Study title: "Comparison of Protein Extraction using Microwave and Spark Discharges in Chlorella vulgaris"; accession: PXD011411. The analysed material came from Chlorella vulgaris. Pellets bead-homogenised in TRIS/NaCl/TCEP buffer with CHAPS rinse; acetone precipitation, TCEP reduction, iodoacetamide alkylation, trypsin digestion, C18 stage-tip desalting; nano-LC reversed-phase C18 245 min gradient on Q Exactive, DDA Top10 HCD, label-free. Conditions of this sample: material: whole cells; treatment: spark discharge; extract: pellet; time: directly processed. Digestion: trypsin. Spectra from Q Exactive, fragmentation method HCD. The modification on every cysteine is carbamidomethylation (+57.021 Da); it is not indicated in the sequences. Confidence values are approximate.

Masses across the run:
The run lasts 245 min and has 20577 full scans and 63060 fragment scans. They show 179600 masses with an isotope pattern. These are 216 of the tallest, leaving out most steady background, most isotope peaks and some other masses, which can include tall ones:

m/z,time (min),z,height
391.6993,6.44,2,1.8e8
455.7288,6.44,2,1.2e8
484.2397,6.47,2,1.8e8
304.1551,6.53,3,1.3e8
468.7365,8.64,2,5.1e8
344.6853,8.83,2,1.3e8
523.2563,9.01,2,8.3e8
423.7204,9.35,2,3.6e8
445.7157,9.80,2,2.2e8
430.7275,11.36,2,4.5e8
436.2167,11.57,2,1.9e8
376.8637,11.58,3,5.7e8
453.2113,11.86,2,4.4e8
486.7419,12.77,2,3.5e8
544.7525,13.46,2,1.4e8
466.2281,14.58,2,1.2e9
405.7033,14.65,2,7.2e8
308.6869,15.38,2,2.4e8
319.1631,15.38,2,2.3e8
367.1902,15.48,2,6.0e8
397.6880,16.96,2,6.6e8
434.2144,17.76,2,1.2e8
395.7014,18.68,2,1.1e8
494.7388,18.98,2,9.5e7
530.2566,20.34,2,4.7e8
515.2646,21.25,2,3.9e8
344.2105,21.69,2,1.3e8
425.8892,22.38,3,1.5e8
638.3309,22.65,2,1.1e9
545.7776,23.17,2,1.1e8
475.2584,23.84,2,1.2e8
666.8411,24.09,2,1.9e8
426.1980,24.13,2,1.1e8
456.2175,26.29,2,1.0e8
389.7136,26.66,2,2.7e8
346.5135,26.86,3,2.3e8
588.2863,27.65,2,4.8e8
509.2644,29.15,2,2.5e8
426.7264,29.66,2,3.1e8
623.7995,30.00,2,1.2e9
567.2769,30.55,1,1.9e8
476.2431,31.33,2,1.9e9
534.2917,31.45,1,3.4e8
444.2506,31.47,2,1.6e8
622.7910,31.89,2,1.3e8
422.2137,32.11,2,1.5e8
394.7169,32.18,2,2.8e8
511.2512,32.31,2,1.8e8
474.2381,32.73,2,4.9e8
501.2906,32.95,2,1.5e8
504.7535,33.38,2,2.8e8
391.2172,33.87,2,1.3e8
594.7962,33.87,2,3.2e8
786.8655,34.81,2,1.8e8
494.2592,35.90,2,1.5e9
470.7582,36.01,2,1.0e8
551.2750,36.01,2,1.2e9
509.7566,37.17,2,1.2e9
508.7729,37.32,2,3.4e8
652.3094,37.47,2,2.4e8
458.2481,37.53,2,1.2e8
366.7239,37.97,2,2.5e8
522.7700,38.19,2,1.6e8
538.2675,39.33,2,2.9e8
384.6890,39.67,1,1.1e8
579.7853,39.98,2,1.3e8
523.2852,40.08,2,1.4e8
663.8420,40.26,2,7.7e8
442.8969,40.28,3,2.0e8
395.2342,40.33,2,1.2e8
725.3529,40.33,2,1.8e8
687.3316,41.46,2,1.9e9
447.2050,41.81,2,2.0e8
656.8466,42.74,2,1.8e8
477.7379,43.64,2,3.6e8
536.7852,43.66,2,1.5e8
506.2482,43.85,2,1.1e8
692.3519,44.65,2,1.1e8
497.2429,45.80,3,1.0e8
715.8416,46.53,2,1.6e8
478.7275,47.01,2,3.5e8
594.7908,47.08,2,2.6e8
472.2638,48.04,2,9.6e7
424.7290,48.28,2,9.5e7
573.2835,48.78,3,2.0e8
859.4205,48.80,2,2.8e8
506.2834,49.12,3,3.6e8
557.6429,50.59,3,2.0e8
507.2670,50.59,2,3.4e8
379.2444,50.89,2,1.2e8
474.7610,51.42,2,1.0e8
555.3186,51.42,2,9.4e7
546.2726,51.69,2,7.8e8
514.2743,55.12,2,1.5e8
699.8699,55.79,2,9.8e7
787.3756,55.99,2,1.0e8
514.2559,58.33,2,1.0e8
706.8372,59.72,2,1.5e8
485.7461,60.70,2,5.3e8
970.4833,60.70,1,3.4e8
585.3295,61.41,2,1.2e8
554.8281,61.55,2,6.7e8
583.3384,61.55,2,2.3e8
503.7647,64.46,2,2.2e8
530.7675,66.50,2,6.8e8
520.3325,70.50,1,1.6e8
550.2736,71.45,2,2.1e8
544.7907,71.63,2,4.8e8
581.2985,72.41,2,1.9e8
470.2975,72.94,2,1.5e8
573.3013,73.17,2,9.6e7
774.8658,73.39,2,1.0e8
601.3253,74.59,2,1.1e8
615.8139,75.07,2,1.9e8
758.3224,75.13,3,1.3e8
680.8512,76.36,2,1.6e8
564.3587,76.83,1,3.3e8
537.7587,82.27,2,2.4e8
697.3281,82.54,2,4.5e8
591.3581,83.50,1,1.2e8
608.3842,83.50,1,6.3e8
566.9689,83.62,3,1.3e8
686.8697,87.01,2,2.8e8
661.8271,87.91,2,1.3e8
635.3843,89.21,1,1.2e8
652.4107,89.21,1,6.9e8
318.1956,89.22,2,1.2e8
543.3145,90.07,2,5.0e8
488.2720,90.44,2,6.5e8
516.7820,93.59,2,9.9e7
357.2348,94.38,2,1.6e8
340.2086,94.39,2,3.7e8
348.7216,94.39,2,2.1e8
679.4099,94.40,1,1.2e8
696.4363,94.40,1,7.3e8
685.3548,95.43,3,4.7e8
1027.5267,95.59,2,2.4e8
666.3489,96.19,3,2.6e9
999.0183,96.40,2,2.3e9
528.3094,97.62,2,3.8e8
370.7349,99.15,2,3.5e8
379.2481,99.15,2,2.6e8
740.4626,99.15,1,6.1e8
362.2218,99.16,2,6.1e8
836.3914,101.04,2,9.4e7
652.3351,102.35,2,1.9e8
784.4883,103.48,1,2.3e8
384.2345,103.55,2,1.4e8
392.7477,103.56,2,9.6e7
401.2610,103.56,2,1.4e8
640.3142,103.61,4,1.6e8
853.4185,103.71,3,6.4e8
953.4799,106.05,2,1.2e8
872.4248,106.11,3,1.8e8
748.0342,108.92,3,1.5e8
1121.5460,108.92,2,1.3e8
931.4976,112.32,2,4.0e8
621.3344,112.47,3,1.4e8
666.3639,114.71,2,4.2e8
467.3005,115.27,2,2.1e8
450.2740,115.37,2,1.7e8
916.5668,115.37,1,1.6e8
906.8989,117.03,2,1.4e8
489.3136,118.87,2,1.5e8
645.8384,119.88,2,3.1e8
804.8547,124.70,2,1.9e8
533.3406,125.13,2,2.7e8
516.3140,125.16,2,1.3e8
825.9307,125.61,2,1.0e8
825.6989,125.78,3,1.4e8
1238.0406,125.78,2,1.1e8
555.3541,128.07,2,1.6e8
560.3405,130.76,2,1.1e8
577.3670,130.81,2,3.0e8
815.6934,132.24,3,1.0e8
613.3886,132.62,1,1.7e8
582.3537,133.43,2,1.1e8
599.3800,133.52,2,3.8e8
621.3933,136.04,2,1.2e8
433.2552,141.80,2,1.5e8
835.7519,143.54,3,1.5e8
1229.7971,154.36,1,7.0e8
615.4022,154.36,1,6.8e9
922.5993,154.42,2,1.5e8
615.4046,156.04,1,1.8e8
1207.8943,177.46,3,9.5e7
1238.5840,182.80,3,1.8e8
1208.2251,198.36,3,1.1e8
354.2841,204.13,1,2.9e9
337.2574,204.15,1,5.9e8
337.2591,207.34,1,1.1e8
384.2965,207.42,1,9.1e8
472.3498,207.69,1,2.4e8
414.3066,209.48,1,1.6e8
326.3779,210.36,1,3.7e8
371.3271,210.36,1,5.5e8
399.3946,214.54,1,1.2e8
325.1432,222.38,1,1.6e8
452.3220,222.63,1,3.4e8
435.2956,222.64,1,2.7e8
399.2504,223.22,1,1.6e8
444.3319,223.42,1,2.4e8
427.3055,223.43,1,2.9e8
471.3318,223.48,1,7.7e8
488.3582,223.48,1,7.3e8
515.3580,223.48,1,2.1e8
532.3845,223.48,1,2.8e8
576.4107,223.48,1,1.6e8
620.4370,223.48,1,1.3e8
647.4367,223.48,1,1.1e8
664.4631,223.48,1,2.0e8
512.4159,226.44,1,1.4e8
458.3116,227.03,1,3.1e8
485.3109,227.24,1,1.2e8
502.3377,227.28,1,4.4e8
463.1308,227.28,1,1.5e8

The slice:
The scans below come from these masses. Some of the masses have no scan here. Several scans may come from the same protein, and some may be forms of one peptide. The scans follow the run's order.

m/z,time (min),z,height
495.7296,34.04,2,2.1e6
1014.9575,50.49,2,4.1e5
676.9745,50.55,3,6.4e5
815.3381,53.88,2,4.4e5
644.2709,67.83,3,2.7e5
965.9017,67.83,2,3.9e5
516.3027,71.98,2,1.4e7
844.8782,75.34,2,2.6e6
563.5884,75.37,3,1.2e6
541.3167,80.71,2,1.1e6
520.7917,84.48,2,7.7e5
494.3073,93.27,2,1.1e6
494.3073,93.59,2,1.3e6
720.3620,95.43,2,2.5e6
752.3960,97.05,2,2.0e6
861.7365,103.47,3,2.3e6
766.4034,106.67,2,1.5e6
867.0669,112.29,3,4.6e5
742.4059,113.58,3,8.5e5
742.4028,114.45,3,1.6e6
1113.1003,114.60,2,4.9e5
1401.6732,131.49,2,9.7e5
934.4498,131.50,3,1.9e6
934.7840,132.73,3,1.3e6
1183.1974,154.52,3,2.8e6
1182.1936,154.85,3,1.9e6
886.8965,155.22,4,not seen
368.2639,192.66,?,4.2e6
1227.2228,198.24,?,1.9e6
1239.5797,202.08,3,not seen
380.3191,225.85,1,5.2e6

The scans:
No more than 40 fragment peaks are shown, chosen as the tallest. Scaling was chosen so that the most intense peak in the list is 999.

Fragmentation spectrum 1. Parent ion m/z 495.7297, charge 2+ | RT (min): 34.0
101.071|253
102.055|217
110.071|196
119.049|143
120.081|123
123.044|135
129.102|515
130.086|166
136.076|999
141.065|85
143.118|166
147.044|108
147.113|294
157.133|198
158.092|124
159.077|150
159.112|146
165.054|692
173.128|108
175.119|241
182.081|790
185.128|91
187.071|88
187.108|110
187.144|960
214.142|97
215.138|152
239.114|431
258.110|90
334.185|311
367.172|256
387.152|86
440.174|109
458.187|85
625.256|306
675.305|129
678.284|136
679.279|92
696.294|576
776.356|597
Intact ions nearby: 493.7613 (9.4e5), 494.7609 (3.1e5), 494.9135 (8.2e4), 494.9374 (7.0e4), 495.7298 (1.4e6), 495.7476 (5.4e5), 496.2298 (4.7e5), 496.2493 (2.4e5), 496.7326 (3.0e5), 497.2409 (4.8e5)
Identified fragments: 101.071 (imm(Q)), 102.055 (imm(E)), 110.071 (imm(H)), 136.076 (imm(Y)), 182.081 (y1+), 239.114 (b2+), 367.172 (b3+), 387.152 (internal-QEE), 458.187 (internal-QEEA), 625.256 (b5+), 678.284 (b6-H2O+), 696.294 (b6+)
Possible peptides: {"THQEEALY": "98%"}
Source protein: Ferredoxin (D9Q98_004942, A0A9D4YWN5)

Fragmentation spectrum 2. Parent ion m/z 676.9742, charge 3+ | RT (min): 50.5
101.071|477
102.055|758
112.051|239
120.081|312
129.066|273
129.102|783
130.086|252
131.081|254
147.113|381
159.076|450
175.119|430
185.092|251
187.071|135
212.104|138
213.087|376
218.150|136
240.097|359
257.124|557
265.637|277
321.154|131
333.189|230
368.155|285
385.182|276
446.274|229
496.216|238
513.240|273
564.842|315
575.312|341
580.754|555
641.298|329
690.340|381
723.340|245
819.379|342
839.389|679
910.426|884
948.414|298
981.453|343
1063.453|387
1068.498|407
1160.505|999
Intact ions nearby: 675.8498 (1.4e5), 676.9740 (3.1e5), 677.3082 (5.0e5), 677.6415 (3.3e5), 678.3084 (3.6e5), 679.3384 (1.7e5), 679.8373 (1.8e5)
Identified fragments: 101.071 (a1+), 102.055 (imm(E)), 131.081 (internal-AS-CO), 159.076 (internal-AS), 175.119 (y1+), 185.092 (internal-PD-CO), 213.087 (internal-PD), 240.097 (b2-NH3+), 257.124 (b2+), 333.189 (y3+), 368.155 (b3-NH3+), 385.182 (b3+), 446.274 (y4+), 496.216 (b4-NH3+), 513.240 (b4+), 575.312 (y5+), 580.754 (y10++), 641.298 (b5+), 690.340 (y6+), 723.340 (b6-NH3+), 819.379 (y7+), 948.414 (y8+), 1063.453 (y9+), 1160.505 (y10+)
Possible peptides: {"QQQQQVEPDEEDELASR": "99%"}
Source protein: Uncharacterized protein (D9Q98_003321, A0A9D4TTR9)

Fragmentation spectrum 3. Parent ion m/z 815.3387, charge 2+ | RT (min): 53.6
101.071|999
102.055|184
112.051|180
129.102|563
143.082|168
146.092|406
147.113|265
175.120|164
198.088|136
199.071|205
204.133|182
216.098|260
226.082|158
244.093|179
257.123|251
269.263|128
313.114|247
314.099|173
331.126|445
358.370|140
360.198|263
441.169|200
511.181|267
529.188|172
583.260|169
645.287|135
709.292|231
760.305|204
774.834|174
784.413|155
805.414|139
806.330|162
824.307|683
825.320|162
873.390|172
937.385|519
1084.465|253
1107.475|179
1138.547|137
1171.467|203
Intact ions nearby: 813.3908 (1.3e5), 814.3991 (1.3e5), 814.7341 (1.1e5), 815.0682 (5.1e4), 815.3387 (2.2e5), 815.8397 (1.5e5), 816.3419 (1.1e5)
Identified fragments: 101.071 (a1+), 129.102 (y1-H2O+), 147.113 (y1+), 198.088 (b2-H2O+), 199.071 (b2-NH3+), 204.133 (y2+), 216.098 (b2+), 244.093 (internal-DQ), 313.114 (b3-H2O+), 314.099 (b3-NH3+), 331.126 (b3+), 441.169 (b4-H2O+), 529.188 (b5-NH3+), 645.287 (y6-CH4SO+), 709.292 (y6+), 760.305 (y7-CH4SO+), 806.330 (precursor-H2O++), 824.307 (y7+), 873.390 (y8-CH4SO+), 937.385 (y8+), 1084.465 (y9+)
Possible peptides: {"QSDQSFLDDDQM[Oxidation]GK": "99%"}
Source protein: Ferredoxin (D9Q98_004942, A0A9D4YWN5)

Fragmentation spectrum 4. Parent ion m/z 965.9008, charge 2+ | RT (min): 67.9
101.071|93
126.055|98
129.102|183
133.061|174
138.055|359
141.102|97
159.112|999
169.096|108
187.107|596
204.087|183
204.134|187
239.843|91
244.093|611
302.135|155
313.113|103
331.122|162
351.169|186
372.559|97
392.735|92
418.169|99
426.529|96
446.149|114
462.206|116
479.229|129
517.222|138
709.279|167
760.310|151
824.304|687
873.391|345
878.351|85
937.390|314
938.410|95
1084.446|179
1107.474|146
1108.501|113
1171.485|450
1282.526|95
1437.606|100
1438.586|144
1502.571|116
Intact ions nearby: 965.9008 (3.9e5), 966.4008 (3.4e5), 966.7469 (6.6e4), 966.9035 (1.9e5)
Against scan 3, this peptide measures about 301.12 Da heavier. Recurring here: that scan's y2+, y6+, y7+, y8+ and y9+. Shifted by that mass: that scan's b2+ to 517.222 (b5+ here).
Identified fragments: 101.071 (imm(Q)), 129.102 (y1-H2O+), 159.112 (a2+), 169.096 (b2-H2O+), 187.107 (b2+), 204.134 (y2+), 244.093 (internal-DQ), 302.135 (b3+), 313.113 (internal-DQS-H2O), 331.122 (internal-DQS), 351.169 (y3+), 446.149 (internal-DQSD), 462.206 (y4-NH3+), 479.229 (y4+), 517.222 (b5+), 709.279 (y6+), 760.310 (b7+), 824.304 (y7+), 873.391 (y8-CH4SO+), 937.390 (y8+), 1084.446 (y9+), 1107.474 (b10+), 1171.485 (y10+), 1282.526 (y11-NH3+), 1437.606 (y13-CH4SO+)
Possible peptides: {"SVDQSDQSFLDDDQM[Oxidation]GK": "99%"}
Source protein: Ferredoxin (D9Q98_004942, A0A9D4YWN5)

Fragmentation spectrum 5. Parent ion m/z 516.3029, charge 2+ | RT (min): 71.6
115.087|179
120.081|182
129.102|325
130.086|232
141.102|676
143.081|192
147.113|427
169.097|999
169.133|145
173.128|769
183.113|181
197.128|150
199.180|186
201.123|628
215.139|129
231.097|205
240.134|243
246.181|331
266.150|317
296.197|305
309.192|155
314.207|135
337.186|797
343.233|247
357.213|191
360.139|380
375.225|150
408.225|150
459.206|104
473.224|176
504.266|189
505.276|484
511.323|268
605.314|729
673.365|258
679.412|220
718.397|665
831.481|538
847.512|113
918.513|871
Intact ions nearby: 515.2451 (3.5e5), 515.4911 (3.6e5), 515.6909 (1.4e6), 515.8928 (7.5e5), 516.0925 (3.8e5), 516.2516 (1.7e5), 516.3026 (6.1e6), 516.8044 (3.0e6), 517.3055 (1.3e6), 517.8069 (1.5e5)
Identified fragments: 129.102 (y1-H2O+), 130.086 (y1-NH3+), 147.113 (y1+), 173.128 (a2+), 183.113 (b2-H2O+), 197.128 (internal-LT-H2O), 201.123 (b2+), 215.139 (internal-LT), 231.097 (internal-TE), 246.181 (y2+), 296.197 (b3-H2O+), 314.207 (b3+), 357.213 (y3-H2O+), 360.139 (internal-TEE), 375.225 (y3+), 459.206 (internal-TEEV), 473.224 (internal-LTEE), 504.266 (y4+), 605.314 (y5+), 718.397 (y6+), 831.481 (y7+), 918.513 (y8+)
Possible peptides: {"ISLLTEEVK": "99%"}
Source protein: Uncharacterized protein (D9Q98_009151, A0A9D4YX50)

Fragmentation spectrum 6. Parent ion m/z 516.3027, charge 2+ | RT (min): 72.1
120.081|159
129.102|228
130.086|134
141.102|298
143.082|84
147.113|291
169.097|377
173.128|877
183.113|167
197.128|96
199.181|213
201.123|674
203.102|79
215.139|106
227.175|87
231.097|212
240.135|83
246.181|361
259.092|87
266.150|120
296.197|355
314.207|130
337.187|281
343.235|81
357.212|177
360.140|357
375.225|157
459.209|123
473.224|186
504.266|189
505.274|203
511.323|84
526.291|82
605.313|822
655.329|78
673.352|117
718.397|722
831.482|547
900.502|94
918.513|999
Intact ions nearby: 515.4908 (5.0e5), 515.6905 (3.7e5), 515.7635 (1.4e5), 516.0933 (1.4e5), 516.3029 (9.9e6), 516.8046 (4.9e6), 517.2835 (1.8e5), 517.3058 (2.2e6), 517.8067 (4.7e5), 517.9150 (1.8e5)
The same precursor as scan 5. The peaks in common include that scan's y1+, y2+, y3+, y4+, y5+, y6+, y7+ and y8+.
Identified fragments: 129.102 (y1-H2O+), 130.086 (y1-NH3+), 147.113 (y1+), 173.128 (a2+), 183.113 (b2-H2O+), 197.128 (internal-LT-H2O), 199.181 (internal-LL-CO), 201.123 (b2+), 203.102 (internal-TE-CO), 215.139 (internal-LT), 227.175 (internal-LL), 231.097 (internal-TE), 246.181 (y2+), 259.092 (internal-EE), 296.197 (b3-H2O+), 314.207 (b3+), 357.212 (y3-H2O+), 360.140 (internal-TEE), 375.225 (y3+), 459.209 (internal-TEEV), 473.224 (internal-LTEE), 504.266 (y4+), 605.313 (y5+), 718.397 (y6+), 831.482 (y7+), 900.502 (y8-H2O+), 918.513 (y8+)
Possible peptides: {"ISLLTEEVK": "99%"}
Source protein: Uncharacterized protein (D9Q98_009151, A0A9D4YX50)

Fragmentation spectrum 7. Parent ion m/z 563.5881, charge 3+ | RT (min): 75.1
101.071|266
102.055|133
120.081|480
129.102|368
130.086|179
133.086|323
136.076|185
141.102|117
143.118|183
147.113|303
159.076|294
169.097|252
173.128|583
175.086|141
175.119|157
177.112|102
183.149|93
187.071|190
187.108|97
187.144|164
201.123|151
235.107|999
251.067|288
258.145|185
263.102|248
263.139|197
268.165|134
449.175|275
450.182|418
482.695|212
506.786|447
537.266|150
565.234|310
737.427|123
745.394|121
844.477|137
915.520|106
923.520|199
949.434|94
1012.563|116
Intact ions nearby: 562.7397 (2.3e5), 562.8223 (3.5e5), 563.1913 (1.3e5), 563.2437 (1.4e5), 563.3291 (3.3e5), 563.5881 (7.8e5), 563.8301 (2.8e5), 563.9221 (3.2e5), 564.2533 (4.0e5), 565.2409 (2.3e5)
Identified fragments: 101.071 (imm(Q)), 102.055 (imm(E)), 120.081 (imm(F)), 129.102 (y1-H2O+), 130.086 (y1-NH3+), 147.113 (y1+), 235.107 (a2+), 258.145 (y2-NH3+), 263.102 (b2+), 949.434 (y8-CH4SO+)
Possible peptides: {"DFATLQSM[Oxidation]M[Oxidation]DEIQK": "60%", "other": "40%"}
Source protein: Uncharacterized protein (D9Q98_009151, A0A9D4YX50), if the peptide is right

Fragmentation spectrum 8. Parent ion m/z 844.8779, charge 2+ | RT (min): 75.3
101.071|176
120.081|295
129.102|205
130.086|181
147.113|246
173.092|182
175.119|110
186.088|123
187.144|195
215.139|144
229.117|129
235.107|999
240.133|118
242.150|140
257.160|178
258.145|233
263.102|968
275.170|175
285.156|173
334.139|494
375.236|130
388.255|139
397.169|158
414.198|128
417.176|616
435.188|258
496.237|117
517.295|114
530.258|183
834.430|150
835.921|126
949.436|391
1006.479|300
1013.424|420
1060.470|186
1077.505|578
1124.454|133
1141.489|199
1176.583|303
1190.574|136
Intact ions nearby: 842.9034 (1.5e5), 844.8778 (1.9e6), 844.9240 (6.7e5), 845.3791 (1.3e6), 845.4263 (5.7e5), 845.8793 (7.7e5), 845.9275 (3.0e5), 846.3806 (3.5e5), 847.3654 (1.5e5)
Identified fragments: 101.071 (imm(Q)), 120.081 (imm(F)), 129.102 (y1-H2O+), 130.086 (y1-NH3+), 147.113 (y1+), 173.092 (internal-AT), 187.144 (internal-TL-CO), 215.139 (internal-TL), 235.107 (a2+), 242.150 (internal-LQ), 257.160 (y2-H2O+), 258.145 (y2-NH3+), 263.102 (b2+), 275.170 (y2+), 334.139 (b3+), 388.255 (y3+), 417.176 (b4-H2O+), 435.188 (b4+), 517.295 (y4+), 530.258 (b5-H2O+), 1013.424 (y8+), 1124.454 (y9-NH3+), 1141.489 (y9+), 1190.574 (y10-CH4SO+)
Possible peptides: {"DFATLQSM[Oxidation]M[Oxidation]DEIQK": "99%"}
Source protein: Uncharacterized protein (D9Q98_009151, A0A9D4YX50)

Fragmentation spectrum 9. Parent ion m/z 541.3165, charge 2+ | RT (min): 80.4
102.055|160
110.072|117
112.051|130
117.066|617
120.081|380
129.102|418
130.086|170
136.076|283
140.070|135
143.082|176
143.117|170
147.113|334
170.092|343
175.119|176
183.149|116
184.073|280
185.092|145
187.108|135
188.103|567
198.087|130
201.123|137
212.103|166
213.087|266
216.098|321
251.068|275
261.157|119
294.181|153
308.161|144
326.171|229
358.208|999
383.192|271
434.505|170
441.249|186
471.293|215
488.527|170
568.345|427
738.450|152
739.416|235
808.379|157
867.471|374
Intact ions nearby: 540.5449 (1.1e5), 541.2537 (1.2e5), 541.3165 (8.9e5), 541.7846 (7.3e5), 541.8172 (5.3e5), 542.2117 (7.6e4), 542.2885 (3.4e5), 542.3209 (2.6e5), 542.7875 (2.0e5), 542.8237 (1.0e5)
Identified fragments: 102.055 (a1+), 129.102 (y1-H2O+), 130.086 (y1-NH3+), 147.113 (y1+), 213.087 (b2-H2O+), 261.157 (y2+), 326.171 (b3-H2O+), 358.208 (y3+), 383.192 (b4-H2O+), 471.293 (y4+), 568.345 (y5+), 738.450 (y7+)
Possible peptides: {"ETLGLPLPNK": "99%"}
Source protein: Limiting CO2-inducible protein B/C beta carbonyic anhydrase domain-containing protein (D9Q98_005581, A0A9D4TMA4)

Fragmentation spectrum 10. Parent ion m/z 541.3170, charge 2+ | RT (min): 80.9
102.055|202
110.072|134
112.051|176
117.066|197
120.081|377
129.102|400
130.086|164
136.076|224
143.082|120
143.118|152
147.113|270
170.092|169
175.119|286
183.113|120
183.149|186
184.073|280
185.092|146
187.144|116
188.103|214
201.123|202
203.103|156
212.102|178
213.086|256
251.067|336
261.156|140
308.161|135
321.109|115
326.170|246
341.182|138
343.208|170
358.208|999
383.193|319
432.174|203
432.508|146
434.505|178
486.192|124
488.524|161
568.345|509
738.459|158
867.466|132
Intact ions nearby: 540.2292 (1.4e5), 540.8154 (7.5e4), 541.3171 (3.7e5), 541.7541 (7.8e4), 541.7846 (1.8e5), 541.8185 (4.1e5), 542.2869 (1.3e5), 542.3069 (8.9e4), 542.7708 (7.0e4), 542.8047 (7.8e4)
The same precursor as scan 9. Shared peaks include scan 9's y1+, y2+, y3+ and y5+.
Identified fragments: 102.055 (a1+), 129.102 (y1-H2O+), 130.086 (y1-NH3+), 147.113 (y1+), 203.103 (a2+), 213.086 (b2-H2O+), 261.156 (y2+), 326.170 (b3-H2O+), 341.182 (y3-NH3+), 358.208 (y3+), 383.193 (b4-H2O+), 568.345 (y5+)
Possible peptides: {"ETLGLPLPNK": "99%"}
Source protein: Limiting CO2-inducible protein B/C beta carbonyic anhydrase domain-containing protein (D9Q98_005581, A0A9D4TMA4)

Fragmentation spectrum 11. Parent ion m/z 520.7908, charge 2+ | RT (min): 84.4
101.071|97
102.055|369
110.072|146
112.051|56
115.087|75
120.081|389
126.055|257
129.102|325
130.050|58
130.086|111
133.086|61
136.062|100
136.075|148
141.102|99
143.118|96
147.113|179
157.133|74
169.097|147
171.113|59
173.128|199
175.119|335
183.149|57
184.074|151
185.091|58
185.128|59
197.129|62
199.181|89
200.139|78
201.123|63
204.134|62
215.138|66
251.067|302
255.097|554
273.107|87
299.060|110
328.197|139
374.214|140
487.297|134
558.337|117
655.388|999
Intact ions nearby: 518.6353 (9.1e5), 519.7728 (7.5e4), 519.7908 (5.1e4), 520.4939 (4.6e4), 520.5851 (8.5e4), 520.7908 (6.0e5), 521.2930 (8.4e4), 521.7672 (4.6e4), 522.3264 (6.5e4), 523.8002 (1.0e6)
Identified fragments: 102.055 (imm(E)), 175.119 (y1+), 255.097 (b2-H2O+), 273.107 (b2+), 328.197 (y7++), 374.214 (y4+), 487.297 (y5+), 558.337 (y6+), 655.388 (y7+)
Possible peptides: {"[Acetyl]-TELPAIGAAR": "99%"}
Source protein: Isochorismatase-like domain-containing protein (D9Q98_001026, A0A9D4TZI1)

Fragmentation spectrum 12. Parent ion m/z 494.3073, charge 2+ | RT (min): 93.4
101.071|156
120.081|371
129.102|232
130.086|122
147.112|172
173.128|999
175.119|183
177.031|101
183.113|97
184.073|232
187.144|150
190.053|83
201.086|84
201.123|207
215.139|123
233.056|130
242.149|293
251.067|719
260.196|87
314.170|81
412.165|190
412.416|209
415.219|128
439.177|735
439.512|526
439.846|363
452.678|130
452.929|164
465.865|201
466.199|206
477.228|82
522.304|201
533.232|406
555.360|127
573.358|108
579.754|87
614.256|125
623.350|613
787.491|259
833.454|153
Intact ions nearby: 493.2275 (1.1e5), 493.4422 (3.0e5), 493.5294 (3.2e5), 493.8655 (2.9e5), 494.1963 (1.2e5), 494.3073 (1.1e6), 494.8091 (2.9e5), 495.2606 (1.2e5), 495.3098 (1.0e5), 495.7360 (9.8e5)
Identified fragments: 129.102 (y1-H2O+), 130.086 (y1-NH3+), 147.112 (y1+), 173.128 (a2+), 183.113 (b2-H2O+), 201.123 (b2+), 260.196 (y2+), 314.170 (internal-IAE), 415.219 (internal-TIAE), 573.358 (y5+), 787.491 (y7+)
Possible peptides: {"TVTIAEILK": "99%"}
Source protein: DNA/RNA-binding protein Alba-like domain-containing protein (D9Q98_004897, A0A9D4YWH0)

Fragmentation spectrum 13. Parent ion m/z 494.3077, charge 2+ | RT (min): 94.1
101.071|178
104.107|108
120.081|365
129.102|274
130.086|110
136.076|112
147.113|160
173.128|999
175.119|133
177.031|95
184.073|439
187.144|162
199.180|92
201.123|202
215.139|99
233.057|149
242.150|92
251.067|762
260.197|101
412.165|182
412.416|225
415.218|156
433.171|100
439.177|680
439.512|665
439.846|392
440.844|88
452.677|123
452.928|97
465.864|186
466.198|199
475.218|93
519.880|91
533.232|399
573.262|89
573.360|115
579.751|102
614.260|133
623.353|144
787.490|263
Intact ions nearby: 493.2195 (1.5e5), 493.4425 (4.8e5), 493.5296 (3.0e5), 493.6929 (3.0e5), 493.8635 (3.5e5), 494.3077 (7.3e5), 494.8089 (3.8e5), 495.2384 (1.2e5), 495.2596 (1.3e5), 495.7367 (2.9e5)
The same precursor as scan 12. The peaks in common include scan 12's b2+, y1+, y2+, y5+ and y7+.
Identified fragments: 129.102 (y1-H2O+), 130.086 (y1-NH3+), 147.113 (y1+), 173.128 (a2+), 201.123 (b2+), 260.197 (y2+), 415.218 (internal-TIAE), 573.360 (y5+), 787.490 (y7+)
Possible peptides: {"TVTIAEILK": "98%"}
Source protein: DNA/RNA-binding protein Alba-like domain-containing protein (D9Q98_004897, A0A9D4YWH0)

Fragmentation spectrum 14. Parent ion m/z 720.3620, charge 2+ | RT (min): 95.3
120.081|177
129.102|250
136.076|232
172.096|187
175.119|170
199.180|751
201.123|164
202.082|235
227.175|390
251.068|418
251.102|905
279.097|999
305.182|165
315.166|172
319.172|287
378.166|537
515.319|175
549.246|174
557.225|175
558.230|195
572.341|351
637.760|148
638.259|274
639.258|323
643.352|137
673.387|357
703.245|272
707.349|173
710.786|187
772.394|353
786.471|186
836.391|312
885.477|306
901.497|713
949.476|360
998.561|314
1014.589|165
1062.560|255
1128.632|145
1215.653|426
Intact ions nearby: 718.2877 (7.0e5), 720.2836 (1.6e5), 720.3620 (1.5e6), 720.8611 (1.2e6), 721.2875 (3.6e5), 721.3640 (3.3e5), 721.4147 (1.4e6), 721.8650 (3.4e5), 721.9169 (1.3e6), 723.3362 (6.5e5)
Identified fragments: 136.076 (imm(Y)), 175.119 (y1+), 251.102 (a2+), 279.097 (b2+), 319.172 (y3+), 378.166 (b3+), 643.352 (y6-CH4SO+), 707.349 (y6+), 772.394 (y7-CH4SO+), 836.391 (y7+), 885.477 (y8-CH4SO+), 949.476 (y8+), 998.561 (y9-CH4SO+), 1062.560 (y9+)
Possible peptides: {"DYVLLEM[Oxidation]QIGSR": "99%"}
Source protein: Limiting CO2-inducible protein B/C beta carbonyic anhydrase domain-containing protein (D9Q98_005581, A0A9D4TMA4)

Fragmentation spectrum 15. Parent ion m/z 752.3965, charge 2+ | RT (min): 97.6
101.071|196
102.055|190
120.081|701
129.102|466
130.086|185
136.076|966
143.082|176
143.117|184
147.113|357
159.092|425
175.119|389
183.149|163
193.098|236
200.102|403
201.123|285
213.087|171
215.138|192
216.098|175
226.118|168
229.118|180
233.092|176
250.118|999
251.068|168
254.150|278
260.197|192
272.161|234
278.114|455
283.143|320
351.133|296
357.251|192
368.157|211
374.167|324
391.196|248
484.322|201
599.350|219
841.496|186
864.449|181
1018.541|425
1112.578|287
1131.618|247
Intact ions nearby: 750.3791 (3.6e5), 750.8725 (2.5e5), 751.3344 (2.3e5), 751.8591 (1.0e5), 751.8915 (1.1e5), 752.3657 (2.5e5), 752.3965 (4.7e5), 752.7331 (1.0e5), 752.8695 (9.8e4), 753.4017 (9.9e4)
Identified fragments: 102.055 (imm(E)), 129.102 (y1-H2O+), 130.086 (y1-NH3+), 136.076 (imm(Y)), 147.113 (y1+), 250.118 (a2+), 278.114 (b2+), 374.167 (b3-NH3+), 391.196 (b3+), 1112.578 (y10+)
Possible peptides: {"NYISYGTTLLTEK with an M+1 precursor": "25%", "other": "75%"}
Source protein: DNA/RNA-binding protein Alba-like domain-containing protein (D9Q98_004897, A0A9D4YWH0), if the peptide is right

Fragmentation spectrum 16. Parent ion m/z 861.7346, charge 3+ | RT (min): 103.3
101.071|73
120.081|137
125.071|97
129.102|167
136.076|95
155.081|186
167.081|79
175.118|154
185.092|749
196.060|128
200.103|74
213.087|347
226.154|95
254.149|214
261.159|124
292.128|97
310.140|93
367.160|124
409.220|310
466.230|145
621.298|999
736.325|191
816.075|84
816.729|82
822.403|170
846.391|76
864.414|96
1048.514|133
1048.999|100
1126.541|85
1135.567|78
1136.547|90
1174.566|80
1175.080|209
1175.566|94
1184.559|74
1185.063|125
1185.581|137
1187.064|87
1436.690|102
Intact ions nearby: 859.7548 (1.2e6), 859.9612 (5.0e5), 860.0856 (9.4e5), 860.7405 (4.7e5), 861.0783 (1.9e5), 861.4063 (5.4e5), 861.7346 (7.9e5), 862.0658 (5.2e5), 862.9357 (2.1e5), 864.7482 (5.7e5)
Identified fragments: none made
Possible peptides: unidentified

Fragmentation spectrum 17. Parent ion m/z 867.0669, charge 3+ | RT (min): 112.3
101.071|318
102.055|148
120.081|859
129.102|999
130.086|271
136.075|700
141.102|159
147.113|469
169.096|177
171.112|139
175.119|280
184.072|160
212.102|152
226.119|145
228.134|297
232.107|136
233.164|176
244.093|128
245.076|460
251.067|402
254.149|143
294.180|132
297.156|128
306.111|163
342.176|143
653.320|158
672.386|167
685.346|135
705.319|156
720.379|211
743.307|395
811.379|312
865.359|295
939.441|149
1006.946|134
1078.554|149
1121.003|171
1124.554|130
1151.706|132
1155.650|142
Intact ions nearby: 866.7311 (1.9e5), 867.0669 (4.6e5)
Identified fragments: 101.071 (imm(Q)), 102.055 (a1+), 120.081 (imm(F)), 129.102 (y1-H2O+), 130.086 (y1-NH3+), 147.113 (y1+), 245.076 (b2+), 294.180 (y2+), 653.320 (y5+), 811.379 (y7+), 939.441 (y8+), 1006.946 (y18++)
Possible peptides: {"EDLNLDDSEEDKAALQSATEEFK with an M+2 precursor": "80%", "EDLN[Deamidated]LDDSEEDKAALQSATEEFK with an M+1 precursor": "10%"}
Source protein: Histidine kinase/HSP90-like ATPase domain-containing protein (D9Q98_009864, A0A9D4TFN2)

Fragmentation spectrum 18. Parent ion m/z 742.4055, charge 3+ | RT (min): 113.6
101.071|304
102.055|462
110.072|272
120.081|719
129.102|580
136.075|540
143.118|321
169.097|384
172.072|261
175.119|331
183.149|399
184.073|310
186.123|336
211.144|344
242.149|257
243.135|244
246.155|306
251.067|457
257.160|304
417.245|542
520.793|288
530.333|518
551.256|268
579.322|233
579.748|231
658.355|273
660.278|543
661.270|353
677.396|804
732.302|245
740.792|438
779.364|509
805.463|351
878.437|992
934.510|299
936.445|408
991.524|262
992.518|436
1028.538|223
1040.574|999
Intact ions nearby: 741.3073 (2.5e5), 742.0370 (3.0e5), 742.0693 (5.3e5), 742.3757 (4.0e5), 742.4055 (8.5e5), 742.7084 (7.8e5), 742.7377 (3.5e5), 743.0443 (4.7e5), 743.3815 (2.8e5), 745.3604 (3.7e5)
Identified fragments: 101.071 (imm(Q)), 102.055 (imm(E)), 175.119 (y1+), 242.149 (b2+), 246.155 (y2+), 520.793 (y9++), 1040.574 (y9+)
Possible peptides: {"LQQSVGAGGSVSLPLVQLEDAR with an M+1 precursor": "60%", "other": "40%"}
Source protein: Limiting CO2-inducible protein B/C beta carbonyic anhydrase domain-containing protein (D9Q98_005581, A0A9D4TMA4), if the peptide is right

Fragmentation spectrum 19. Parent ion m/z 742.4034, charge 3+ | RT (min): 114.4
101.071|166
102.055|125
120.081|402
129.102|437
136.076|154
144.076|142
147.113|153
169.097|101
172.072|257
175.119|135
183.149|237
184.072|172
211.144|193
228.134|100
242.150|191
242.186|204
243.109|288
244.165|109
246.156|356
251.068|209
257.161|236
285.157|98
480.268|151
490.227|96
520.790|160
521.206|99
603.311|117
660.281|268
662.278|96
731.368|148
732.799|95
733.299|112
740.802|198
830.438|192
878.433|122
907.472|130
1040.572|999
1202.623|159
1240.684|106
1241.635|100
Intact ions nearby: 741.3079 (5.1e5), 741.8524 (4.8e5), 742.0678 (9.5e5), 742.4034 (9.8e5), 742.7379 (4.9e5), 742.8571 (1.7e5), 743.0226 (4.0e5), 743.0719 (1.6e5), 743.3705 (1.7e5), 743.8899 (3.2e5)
Identified fragments: 101.071 (imm(Q)), 102.055 (imm(E)), 175.119 (y1+), 228.134 (internal-VGA), 242.150 (b2+), 243.109 (internal-GAGG), 246.156 (y2+), 285.157 (internal-VGAG), 490.227 (y4+), 520.790 (y9++), 603.311 (y5+), 731.368 (y6+), 830.438 (y7+), 1040.572 (y9+), 1240.684 (y11+)
Possible peptides: {"LQQSVGAGGSVSLPLVQLEDAR with an M+1 precursor": "90%"}
Source protein: Limiting CO2-inducible protein B/C beta carbonyic anhydrase domain-containing protein (D9Q98_005581, A0A9D4TMA4)

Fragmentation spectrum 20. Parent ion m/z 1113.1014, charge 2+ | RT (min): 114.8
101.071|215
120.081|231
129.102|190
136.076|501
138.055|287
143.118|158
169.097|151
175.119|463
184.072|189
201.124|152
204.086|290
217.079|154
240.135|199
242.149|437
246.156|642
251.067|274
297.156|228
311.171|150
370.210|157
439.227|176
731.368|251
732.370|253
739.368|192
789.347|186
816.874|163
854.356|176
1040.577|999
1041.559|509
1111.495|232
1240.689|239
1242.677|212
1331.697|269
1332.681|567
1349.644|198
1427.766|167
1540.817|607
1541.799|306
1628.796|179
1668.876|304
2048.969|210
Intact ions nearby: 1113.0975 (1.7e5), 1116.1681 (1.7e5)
Identified fragments: 101.071 (imm(Q)), 175.119 (y1+), 242.149 (b2+), 246.156 (y2+), 370.210 (b3+), 439.227 (b4-H2O+), 731.368 (y6+), 732.370 (y6+ isotope), 1040.577 (y9+), 1240.689 (y11+), 1540.817 (y15+), 1668.876 (y17+)
Possible peptides: {"LQQSVGAGGSVSLPLVQLEDAR with an M+1 precursor": "90%"}
Source protein: Limiting CO2-inducible protein B/C beta carbonyic anhydrase domain-containing protein (D9Q98_005581, A0A9D4TMA4)

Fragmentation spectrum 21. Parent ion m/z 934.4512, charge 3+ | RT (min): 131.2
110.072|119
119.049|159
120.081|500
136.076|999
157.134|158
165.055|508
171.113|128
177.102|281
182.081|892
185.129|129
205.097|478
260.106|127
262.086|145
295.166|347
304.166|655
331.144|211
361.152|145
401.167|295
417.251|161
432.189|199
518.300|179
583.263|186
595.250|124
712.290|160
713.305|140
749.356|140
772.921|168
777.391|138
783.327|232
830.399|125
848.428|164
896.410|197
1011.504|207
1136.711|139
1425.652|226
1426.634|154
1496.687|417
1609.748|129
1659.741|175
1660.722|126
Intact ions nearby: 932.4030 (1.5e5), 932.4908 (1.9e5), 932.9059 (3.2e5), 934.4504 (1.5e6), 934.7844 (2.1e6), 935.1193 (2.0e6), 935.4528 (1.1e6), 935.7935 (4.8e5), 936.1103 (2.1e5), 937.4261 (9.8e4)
Identified fragments: 110.072 (imm(H)), 120.081 (imm(F)), 136.076 (imm(Y)), 157.134 (internal-AL-CO), 171.113 (internal-VA), 177.102 (a2+), 182.081 (y1+), 185.129 (internal-AL), 205.097 (b2+), 260.106 (internal-CV), 262.086 (internal-TC), 295.166 (y2+), 304.166 (b3+), 331.144 (internal-CVA), 361.152 (internal-TCV), 401.167 (internal-PTSD), 417.251 (b4+), 432.189 (internal-TCVA), 518.300 (b5+), 777.391 (b7+), 848.428 (b8+), 1011.504 (b9+)
Possible peptides: {"GFVLTCVAYPTSDVTISTHQEEALY": "90%"}
Source protein: Ferredoxin (D9Q98_004942, A0A9D4YWN5)

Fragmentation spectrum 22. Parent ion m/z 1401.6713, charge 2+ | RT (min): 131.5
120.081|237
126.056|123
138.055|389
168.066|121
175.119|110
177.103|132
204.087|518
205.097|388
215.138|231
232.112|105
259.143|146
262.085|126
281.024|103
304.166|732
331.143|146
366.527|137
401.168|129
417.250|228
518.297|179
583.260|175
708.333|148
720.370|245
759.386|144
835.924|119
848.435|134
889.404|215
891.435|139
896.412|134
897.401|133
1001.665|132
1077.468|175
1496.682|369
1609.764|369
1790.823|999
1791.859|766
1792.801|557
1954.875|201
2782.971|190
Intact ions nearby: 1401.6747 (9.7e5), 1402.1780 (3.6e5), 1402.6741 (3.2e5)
Identified fragments: 120.081 (imm(F)), 177.103 (a2+), 205.097 (b2+), 304.166 (b3+), 331.143 (internal-CVA), 401.168 (internal-PTSD), 417.250 (b4+), 518.297 (b5+), 759.386 (b7-H2O+), 848.435 (b8+), 889.404 (y7+)
Possible peptides: {"GFVLTCVAYPTSDVTISTHQEEALY with an M+1 precursor": "90%"}
Source protein: Ferredoxin (D9Q98_004942, A0A9D4YWN5)

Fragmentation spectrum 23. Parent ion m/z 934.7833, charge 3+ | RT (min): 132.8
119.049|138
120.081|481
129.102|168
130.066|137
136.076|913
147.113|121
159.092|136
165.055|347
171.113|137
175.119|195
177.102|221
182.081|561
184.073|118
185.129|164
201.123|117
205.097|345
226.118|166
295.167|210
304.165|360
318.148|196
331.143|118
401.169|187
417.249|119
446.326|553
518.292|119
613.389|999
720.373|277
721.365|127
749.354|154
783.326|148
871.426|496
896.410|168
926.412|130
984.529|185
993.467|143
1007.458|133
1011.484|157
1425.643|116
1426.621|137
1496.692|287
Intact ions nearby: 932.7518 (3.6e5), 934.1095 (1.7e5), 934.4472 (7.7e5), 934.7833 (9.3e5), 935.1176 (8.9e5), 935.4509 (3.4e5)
Identified fragments: 120.081 (imm(F)), 136.076 (imm(Y)), 177.102 (a2+), 182.081 (y1+), 205.097 (b2+), 295.167 (y2+), 304.165 (b3+), 331.143 (internal-CVA), 401.169 (internal-PTSD), 417.249 (b4+), 518.292 (b5+), 1011.484 (b9+)
Possible peptides: {"GFVLTCVAYPTSDVTISTHQEEALY with an M+1 precursor": "85%", "other": "15%"}
Source protein: Ferredoxin (D9Q98_004942, A0A9D4YWN5)

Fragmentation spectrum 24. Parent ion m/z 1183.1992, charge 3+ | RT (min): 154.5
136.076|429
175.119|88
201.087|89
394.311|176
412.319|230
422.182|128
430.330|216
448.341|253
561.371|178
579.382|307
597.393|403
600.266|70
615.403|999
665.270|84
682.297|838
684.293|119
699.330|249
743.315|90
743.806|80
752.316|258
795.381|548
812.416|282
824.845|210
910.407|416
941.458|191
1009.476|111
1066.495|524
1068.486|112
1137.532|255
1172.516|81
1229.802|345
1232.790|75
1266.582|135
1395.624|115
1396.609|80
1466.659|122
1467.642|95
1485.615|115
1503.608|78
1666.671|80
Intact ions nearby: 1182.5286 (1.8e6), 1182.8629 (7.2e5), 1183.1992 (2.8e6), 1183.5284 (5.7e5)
Identified fragments: 136.076 (imm(Y)), 175.119 (y1+), 201.087 (internal-AE), 422.182 (y3+), 600.266 (b6+), 665.270 (y5-NH3+), 682.297 (y5+), 699.330 (b7+), 795.381 (y6+), 812.416 (b8+), 910.407 (y7+), 941.458 (b9+), 1009.476 (y8+), 1066.495 (y9+), 1137.532 (y10+), 1172.516 (b11+), 1266.582 (y11+), 1395.624 (y12+), 1466.659 (y13+), 1485.615 (b14-H2O+), 1503.608 (b14+), 1666.671 (b15+)
Possible peptides: {"TPSGEQVIECADDTYILDAAEEAGVDLPYSCR with an M+3 precursor": "99%"}
Source protein: Ferredoxin (D9Q98_004942, A0A9D4YWN5)

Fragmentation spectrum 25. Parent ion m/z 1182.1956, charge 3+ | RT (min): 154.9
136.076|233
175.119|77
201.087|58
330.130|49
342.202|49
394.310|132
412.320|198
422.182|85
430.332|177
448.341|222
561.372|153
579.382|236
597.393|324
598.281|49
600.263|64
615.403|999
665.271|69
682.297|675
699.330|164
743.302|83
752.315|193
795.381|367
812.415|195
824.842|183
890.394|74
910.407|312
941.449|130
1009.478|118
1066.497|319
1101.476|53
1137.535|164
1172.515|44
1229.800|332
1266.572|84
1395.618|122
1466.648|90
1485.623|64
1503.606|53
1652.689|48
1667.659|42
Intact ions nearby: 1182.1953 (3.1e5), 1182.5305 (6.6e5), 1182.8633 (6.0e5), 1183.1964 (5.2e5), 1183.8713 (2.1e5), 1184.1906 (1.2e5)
Identified fragments: 136.076 (imm(Y)), 175.119 (y1+), 201.087 (internal-AE), 330.130 (internal-AEE), 342.202 (internal-VIE), 422.182 (y3+), 598.281 (internal-PSGEQV), 600.263 (b6+), 665.271 (y5-NH3+), 682.297 (y5+), 699.330 (b7+), 795.381 (y6+), 812.415 (b8+), 910.407 (y7+), 941.449 (b9+), 1009.478 (y8+), 1066.497 (y9+), 1101.476 (b10+), 1137.535 (y10+), 1172.515 (b11+), 1266.572 (y11+), 1395.618 (y12+), 1466.648 (y13+), 1485.623 (b14-H2O+), 1503.606 (b14+)
Possible peptides: {"TPSGEQVIECADDTYILDAAEEAGVDLPYSCR": "98%"}
Source protein: Ferredoxin (D9Q98_004942, A0A9D4YWN5)

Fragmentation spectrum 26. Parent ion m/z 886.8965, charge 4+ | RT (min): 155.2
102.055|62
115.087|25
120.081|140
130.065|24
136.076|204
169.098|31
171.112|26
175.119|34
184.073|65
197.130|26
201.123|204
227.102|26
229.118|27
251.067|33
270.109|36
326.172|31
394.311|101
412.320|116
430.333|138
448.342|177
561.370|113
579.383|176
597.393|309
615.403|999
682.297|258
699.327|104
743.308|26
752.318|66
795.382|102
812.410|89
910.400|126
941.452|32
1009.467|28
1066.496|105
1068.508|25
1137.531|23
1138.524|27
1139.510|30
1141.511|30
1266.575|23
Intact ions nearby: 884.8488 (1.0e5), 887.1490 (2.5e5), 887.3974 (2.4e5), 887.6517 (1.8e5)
The same neutral mass as scan 25, in a different charge state and at about the same time. The peaks in common include that scan's y1+, y5+, y6+, y7+, y8+, y9+, y10+ and y11+.
Identified fragments: 102.055 (imm(E)), 136.076 (imm(Y)), 171.112 (a2+), 175.119 (y1+), 326.172 (internal-DLP), 682.297 (y5+), 699.327 (b7+), 795.382 (y6+), 812.410 (b8+), 910.400 (y7+), 941.452 (b9+), 1009.467 (y8+), 1066.496 (y9+), 1137.531 (y10+), 1266.575 (y11+)
Possible peptides: {"TPSGEQVIECADDTYILDAAEEAGVDLPYSCR": "90%"}
Source protein: Ferredoxin (D9Q98_004942, A0A9D4YWN5)

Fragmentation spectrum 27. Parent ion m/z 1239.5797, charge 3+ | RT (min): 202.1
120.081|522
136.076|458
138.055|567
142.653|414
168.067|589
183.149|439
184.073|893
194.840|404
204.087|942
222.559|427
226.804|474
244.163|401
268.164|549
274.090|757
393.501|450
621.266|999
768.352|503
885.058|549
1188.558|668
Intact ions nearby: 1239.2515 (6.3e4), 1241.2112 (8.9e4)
Identified fragments: none made
Possible peptides: not identified

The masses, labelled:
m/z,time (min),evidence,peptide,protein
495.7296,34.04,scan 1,THQEEALY,Ferredoxin (A0A9D4YWN5)
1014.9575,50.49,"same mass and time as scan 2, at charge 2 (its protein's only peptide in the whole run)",QQQQQVEPDEEDELASR,Uncharacterized protein (A0A9D4TTR9) (rests on one peptide)
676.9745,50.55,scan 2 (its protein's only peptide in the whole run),QQQQQVEPDEEDELASR,Uncharacterized protein (A0A9D4TTR9) (rests on one peptide)
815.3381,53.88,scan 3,QSDQSFLDDDQM[Oxidation]GK,Ferredoxin (A0A9D4YWN5)
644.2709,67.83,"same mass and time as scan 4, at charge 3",SVDQSDQSFLDDDQM[Oxidation]GK,Ferredoxin (A0A9D4YWN5)
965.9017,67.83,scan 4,SVDQSDQSFLDDDQM[Oxidation]GK,Ferredoxin (A0A9D4YWN5)
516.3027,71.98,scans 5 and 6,ISLLTEEVK,Uncharacterized protein (A0A9D4YX50)
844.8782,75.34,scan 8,DFATLQSM[Oxidation]M[Oxidation]DEIQK,Uncharacterized protein (A0A9D4YX50)
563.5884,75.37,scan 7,DFATLQSM[Oxidation]M[Oxidation]DEIQK (uncertain),"Uncharacterized protein (A0A9D4YX50), if the peptide is right"
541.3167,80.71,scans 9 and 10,ETLGLPLPNK,Limiting CO2-inducible protein B/C beta carbonyic anhydrase domain-containing protein (A0A9D4TMA4)
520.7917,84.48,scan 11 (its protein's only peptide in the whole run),[Acetyl]-TELPAIGAAR,Isochorismatase-like domain-containing protein (A0A9D4TZI1) (rests on one peptide)
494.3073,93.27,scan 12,TVTIAEILK,DNA/RNA-binding protein Alba-like domain-containing protein (A0A9D4YWH0)
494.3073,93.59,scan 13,TVTIAEILK,DNA/RNA-binding protein Alba-like domain-containing protein (A0A9D4YWH0)
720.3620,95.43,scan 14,DYVLLEM[Oxidation]QIGSR,Limiting CO2-inducible protein B/C beta carbonyic anhydrase domain-containing protein (A0A9D4TMA4)
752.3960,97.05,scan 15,NYISYGTTLLTEK with an M+1 precursor (only a guess),"DNA/RNA-binding protein Alba-like domain-containing protein (A0A9D4YWH0), if the peptide is right"
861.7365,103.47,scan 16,unknown,-
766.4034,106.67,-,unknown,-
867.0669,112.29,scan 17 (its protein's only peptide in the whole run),EDLNLDDSEEDKAALQSATEEFK with an M+2 precursor (uncertain),Histidine kinase/HSP90-like ATPase domain-containing protein (A0A9D4TFN2) (rests on one peptide)
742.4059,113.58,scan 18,LQQSVGAGGSVSLPLVQLEDAR with an M+1 precursor (uncertain),"Limiting CO2-inducible protein B/C beta carbonyic anhydrase domain-containing protein (A0A9D4TMA4), if the peptide is right"
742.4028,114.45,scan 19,LQQSVGAGGSVSLPLVQLEDAR with an M+1 precursor,Limiting CO2-inducible protein B/C beta carbonyic anhydrase domain-containing protein (A0A9D4TMA4)
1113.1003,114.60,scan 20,LQQSVGAGGSVSLPLVQLEDAR with an M+1 precursor,Limiting CO2-inducible protein B/C beta carbonyic anhydrase domain-containing protein (A0A9D4TMA4)
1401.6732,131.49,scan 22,GFVLTCVAYPTSDVTISTHQEEALY with an M+1 precursor,Ferredoxin (A0A9D4YWN5)
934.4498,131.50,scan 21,GFVLTCVAYPTSDVTISTHQEEALY,Ferredoxin (A0A9D4YWN5)
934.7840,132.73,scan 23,GFVLTCVAYPTSDVTISTHQEEALY with an M+1 precursor,Ferredoxin (A0A9D4YWN5)
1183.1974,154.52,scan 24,TPSGEQVIECADDTYILDAAEEAGVDLPYSCR with an M+3 precursor,Ferredoxin (A0A9D4YWN5)
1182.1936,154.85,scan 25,TPSGEQVIECADDTYILDAAEEAGVDLPYSCR,Ferredoxin (A0A9D4YWN5)
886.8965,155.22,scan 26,TPSGEQVIECADDTYILDAAEEAGVDLPYSCR,Ferredoxin (A0A9D4YWN5)
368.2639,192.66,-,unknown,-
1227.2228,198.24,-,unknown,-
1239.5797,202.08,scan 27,unknown,-
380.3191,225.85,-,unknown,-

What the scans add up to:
- Scans 1, 3, 4, 21, 22, 23, 24, 25 and 26: 5 peptides of Ferredoxin (D9Q98_004942, A0A9D4YWN5). These scans cover residues 40-71 and 86-127 of its 127 residues.
- Scans 5, 6 and 8: 2 peptides of Uncharacterized protein (D9Q98_009151, A0A9D4YX50). These scans cover residues 71-84 and 93-101 of its 247 residues. Scan 7 may belong here too.
- Scans 9, 10, 14, 19 and 20: 3 peptides of Limiting CO2-inducible protein B/C beta carbonyic anhydrase domain-containing protein (D9Q98_005581, A0A9D4TMA4). These scans cover residues 589-600, 623-632 and 634-655 of its 906 residues. Scan 18 may belong here too.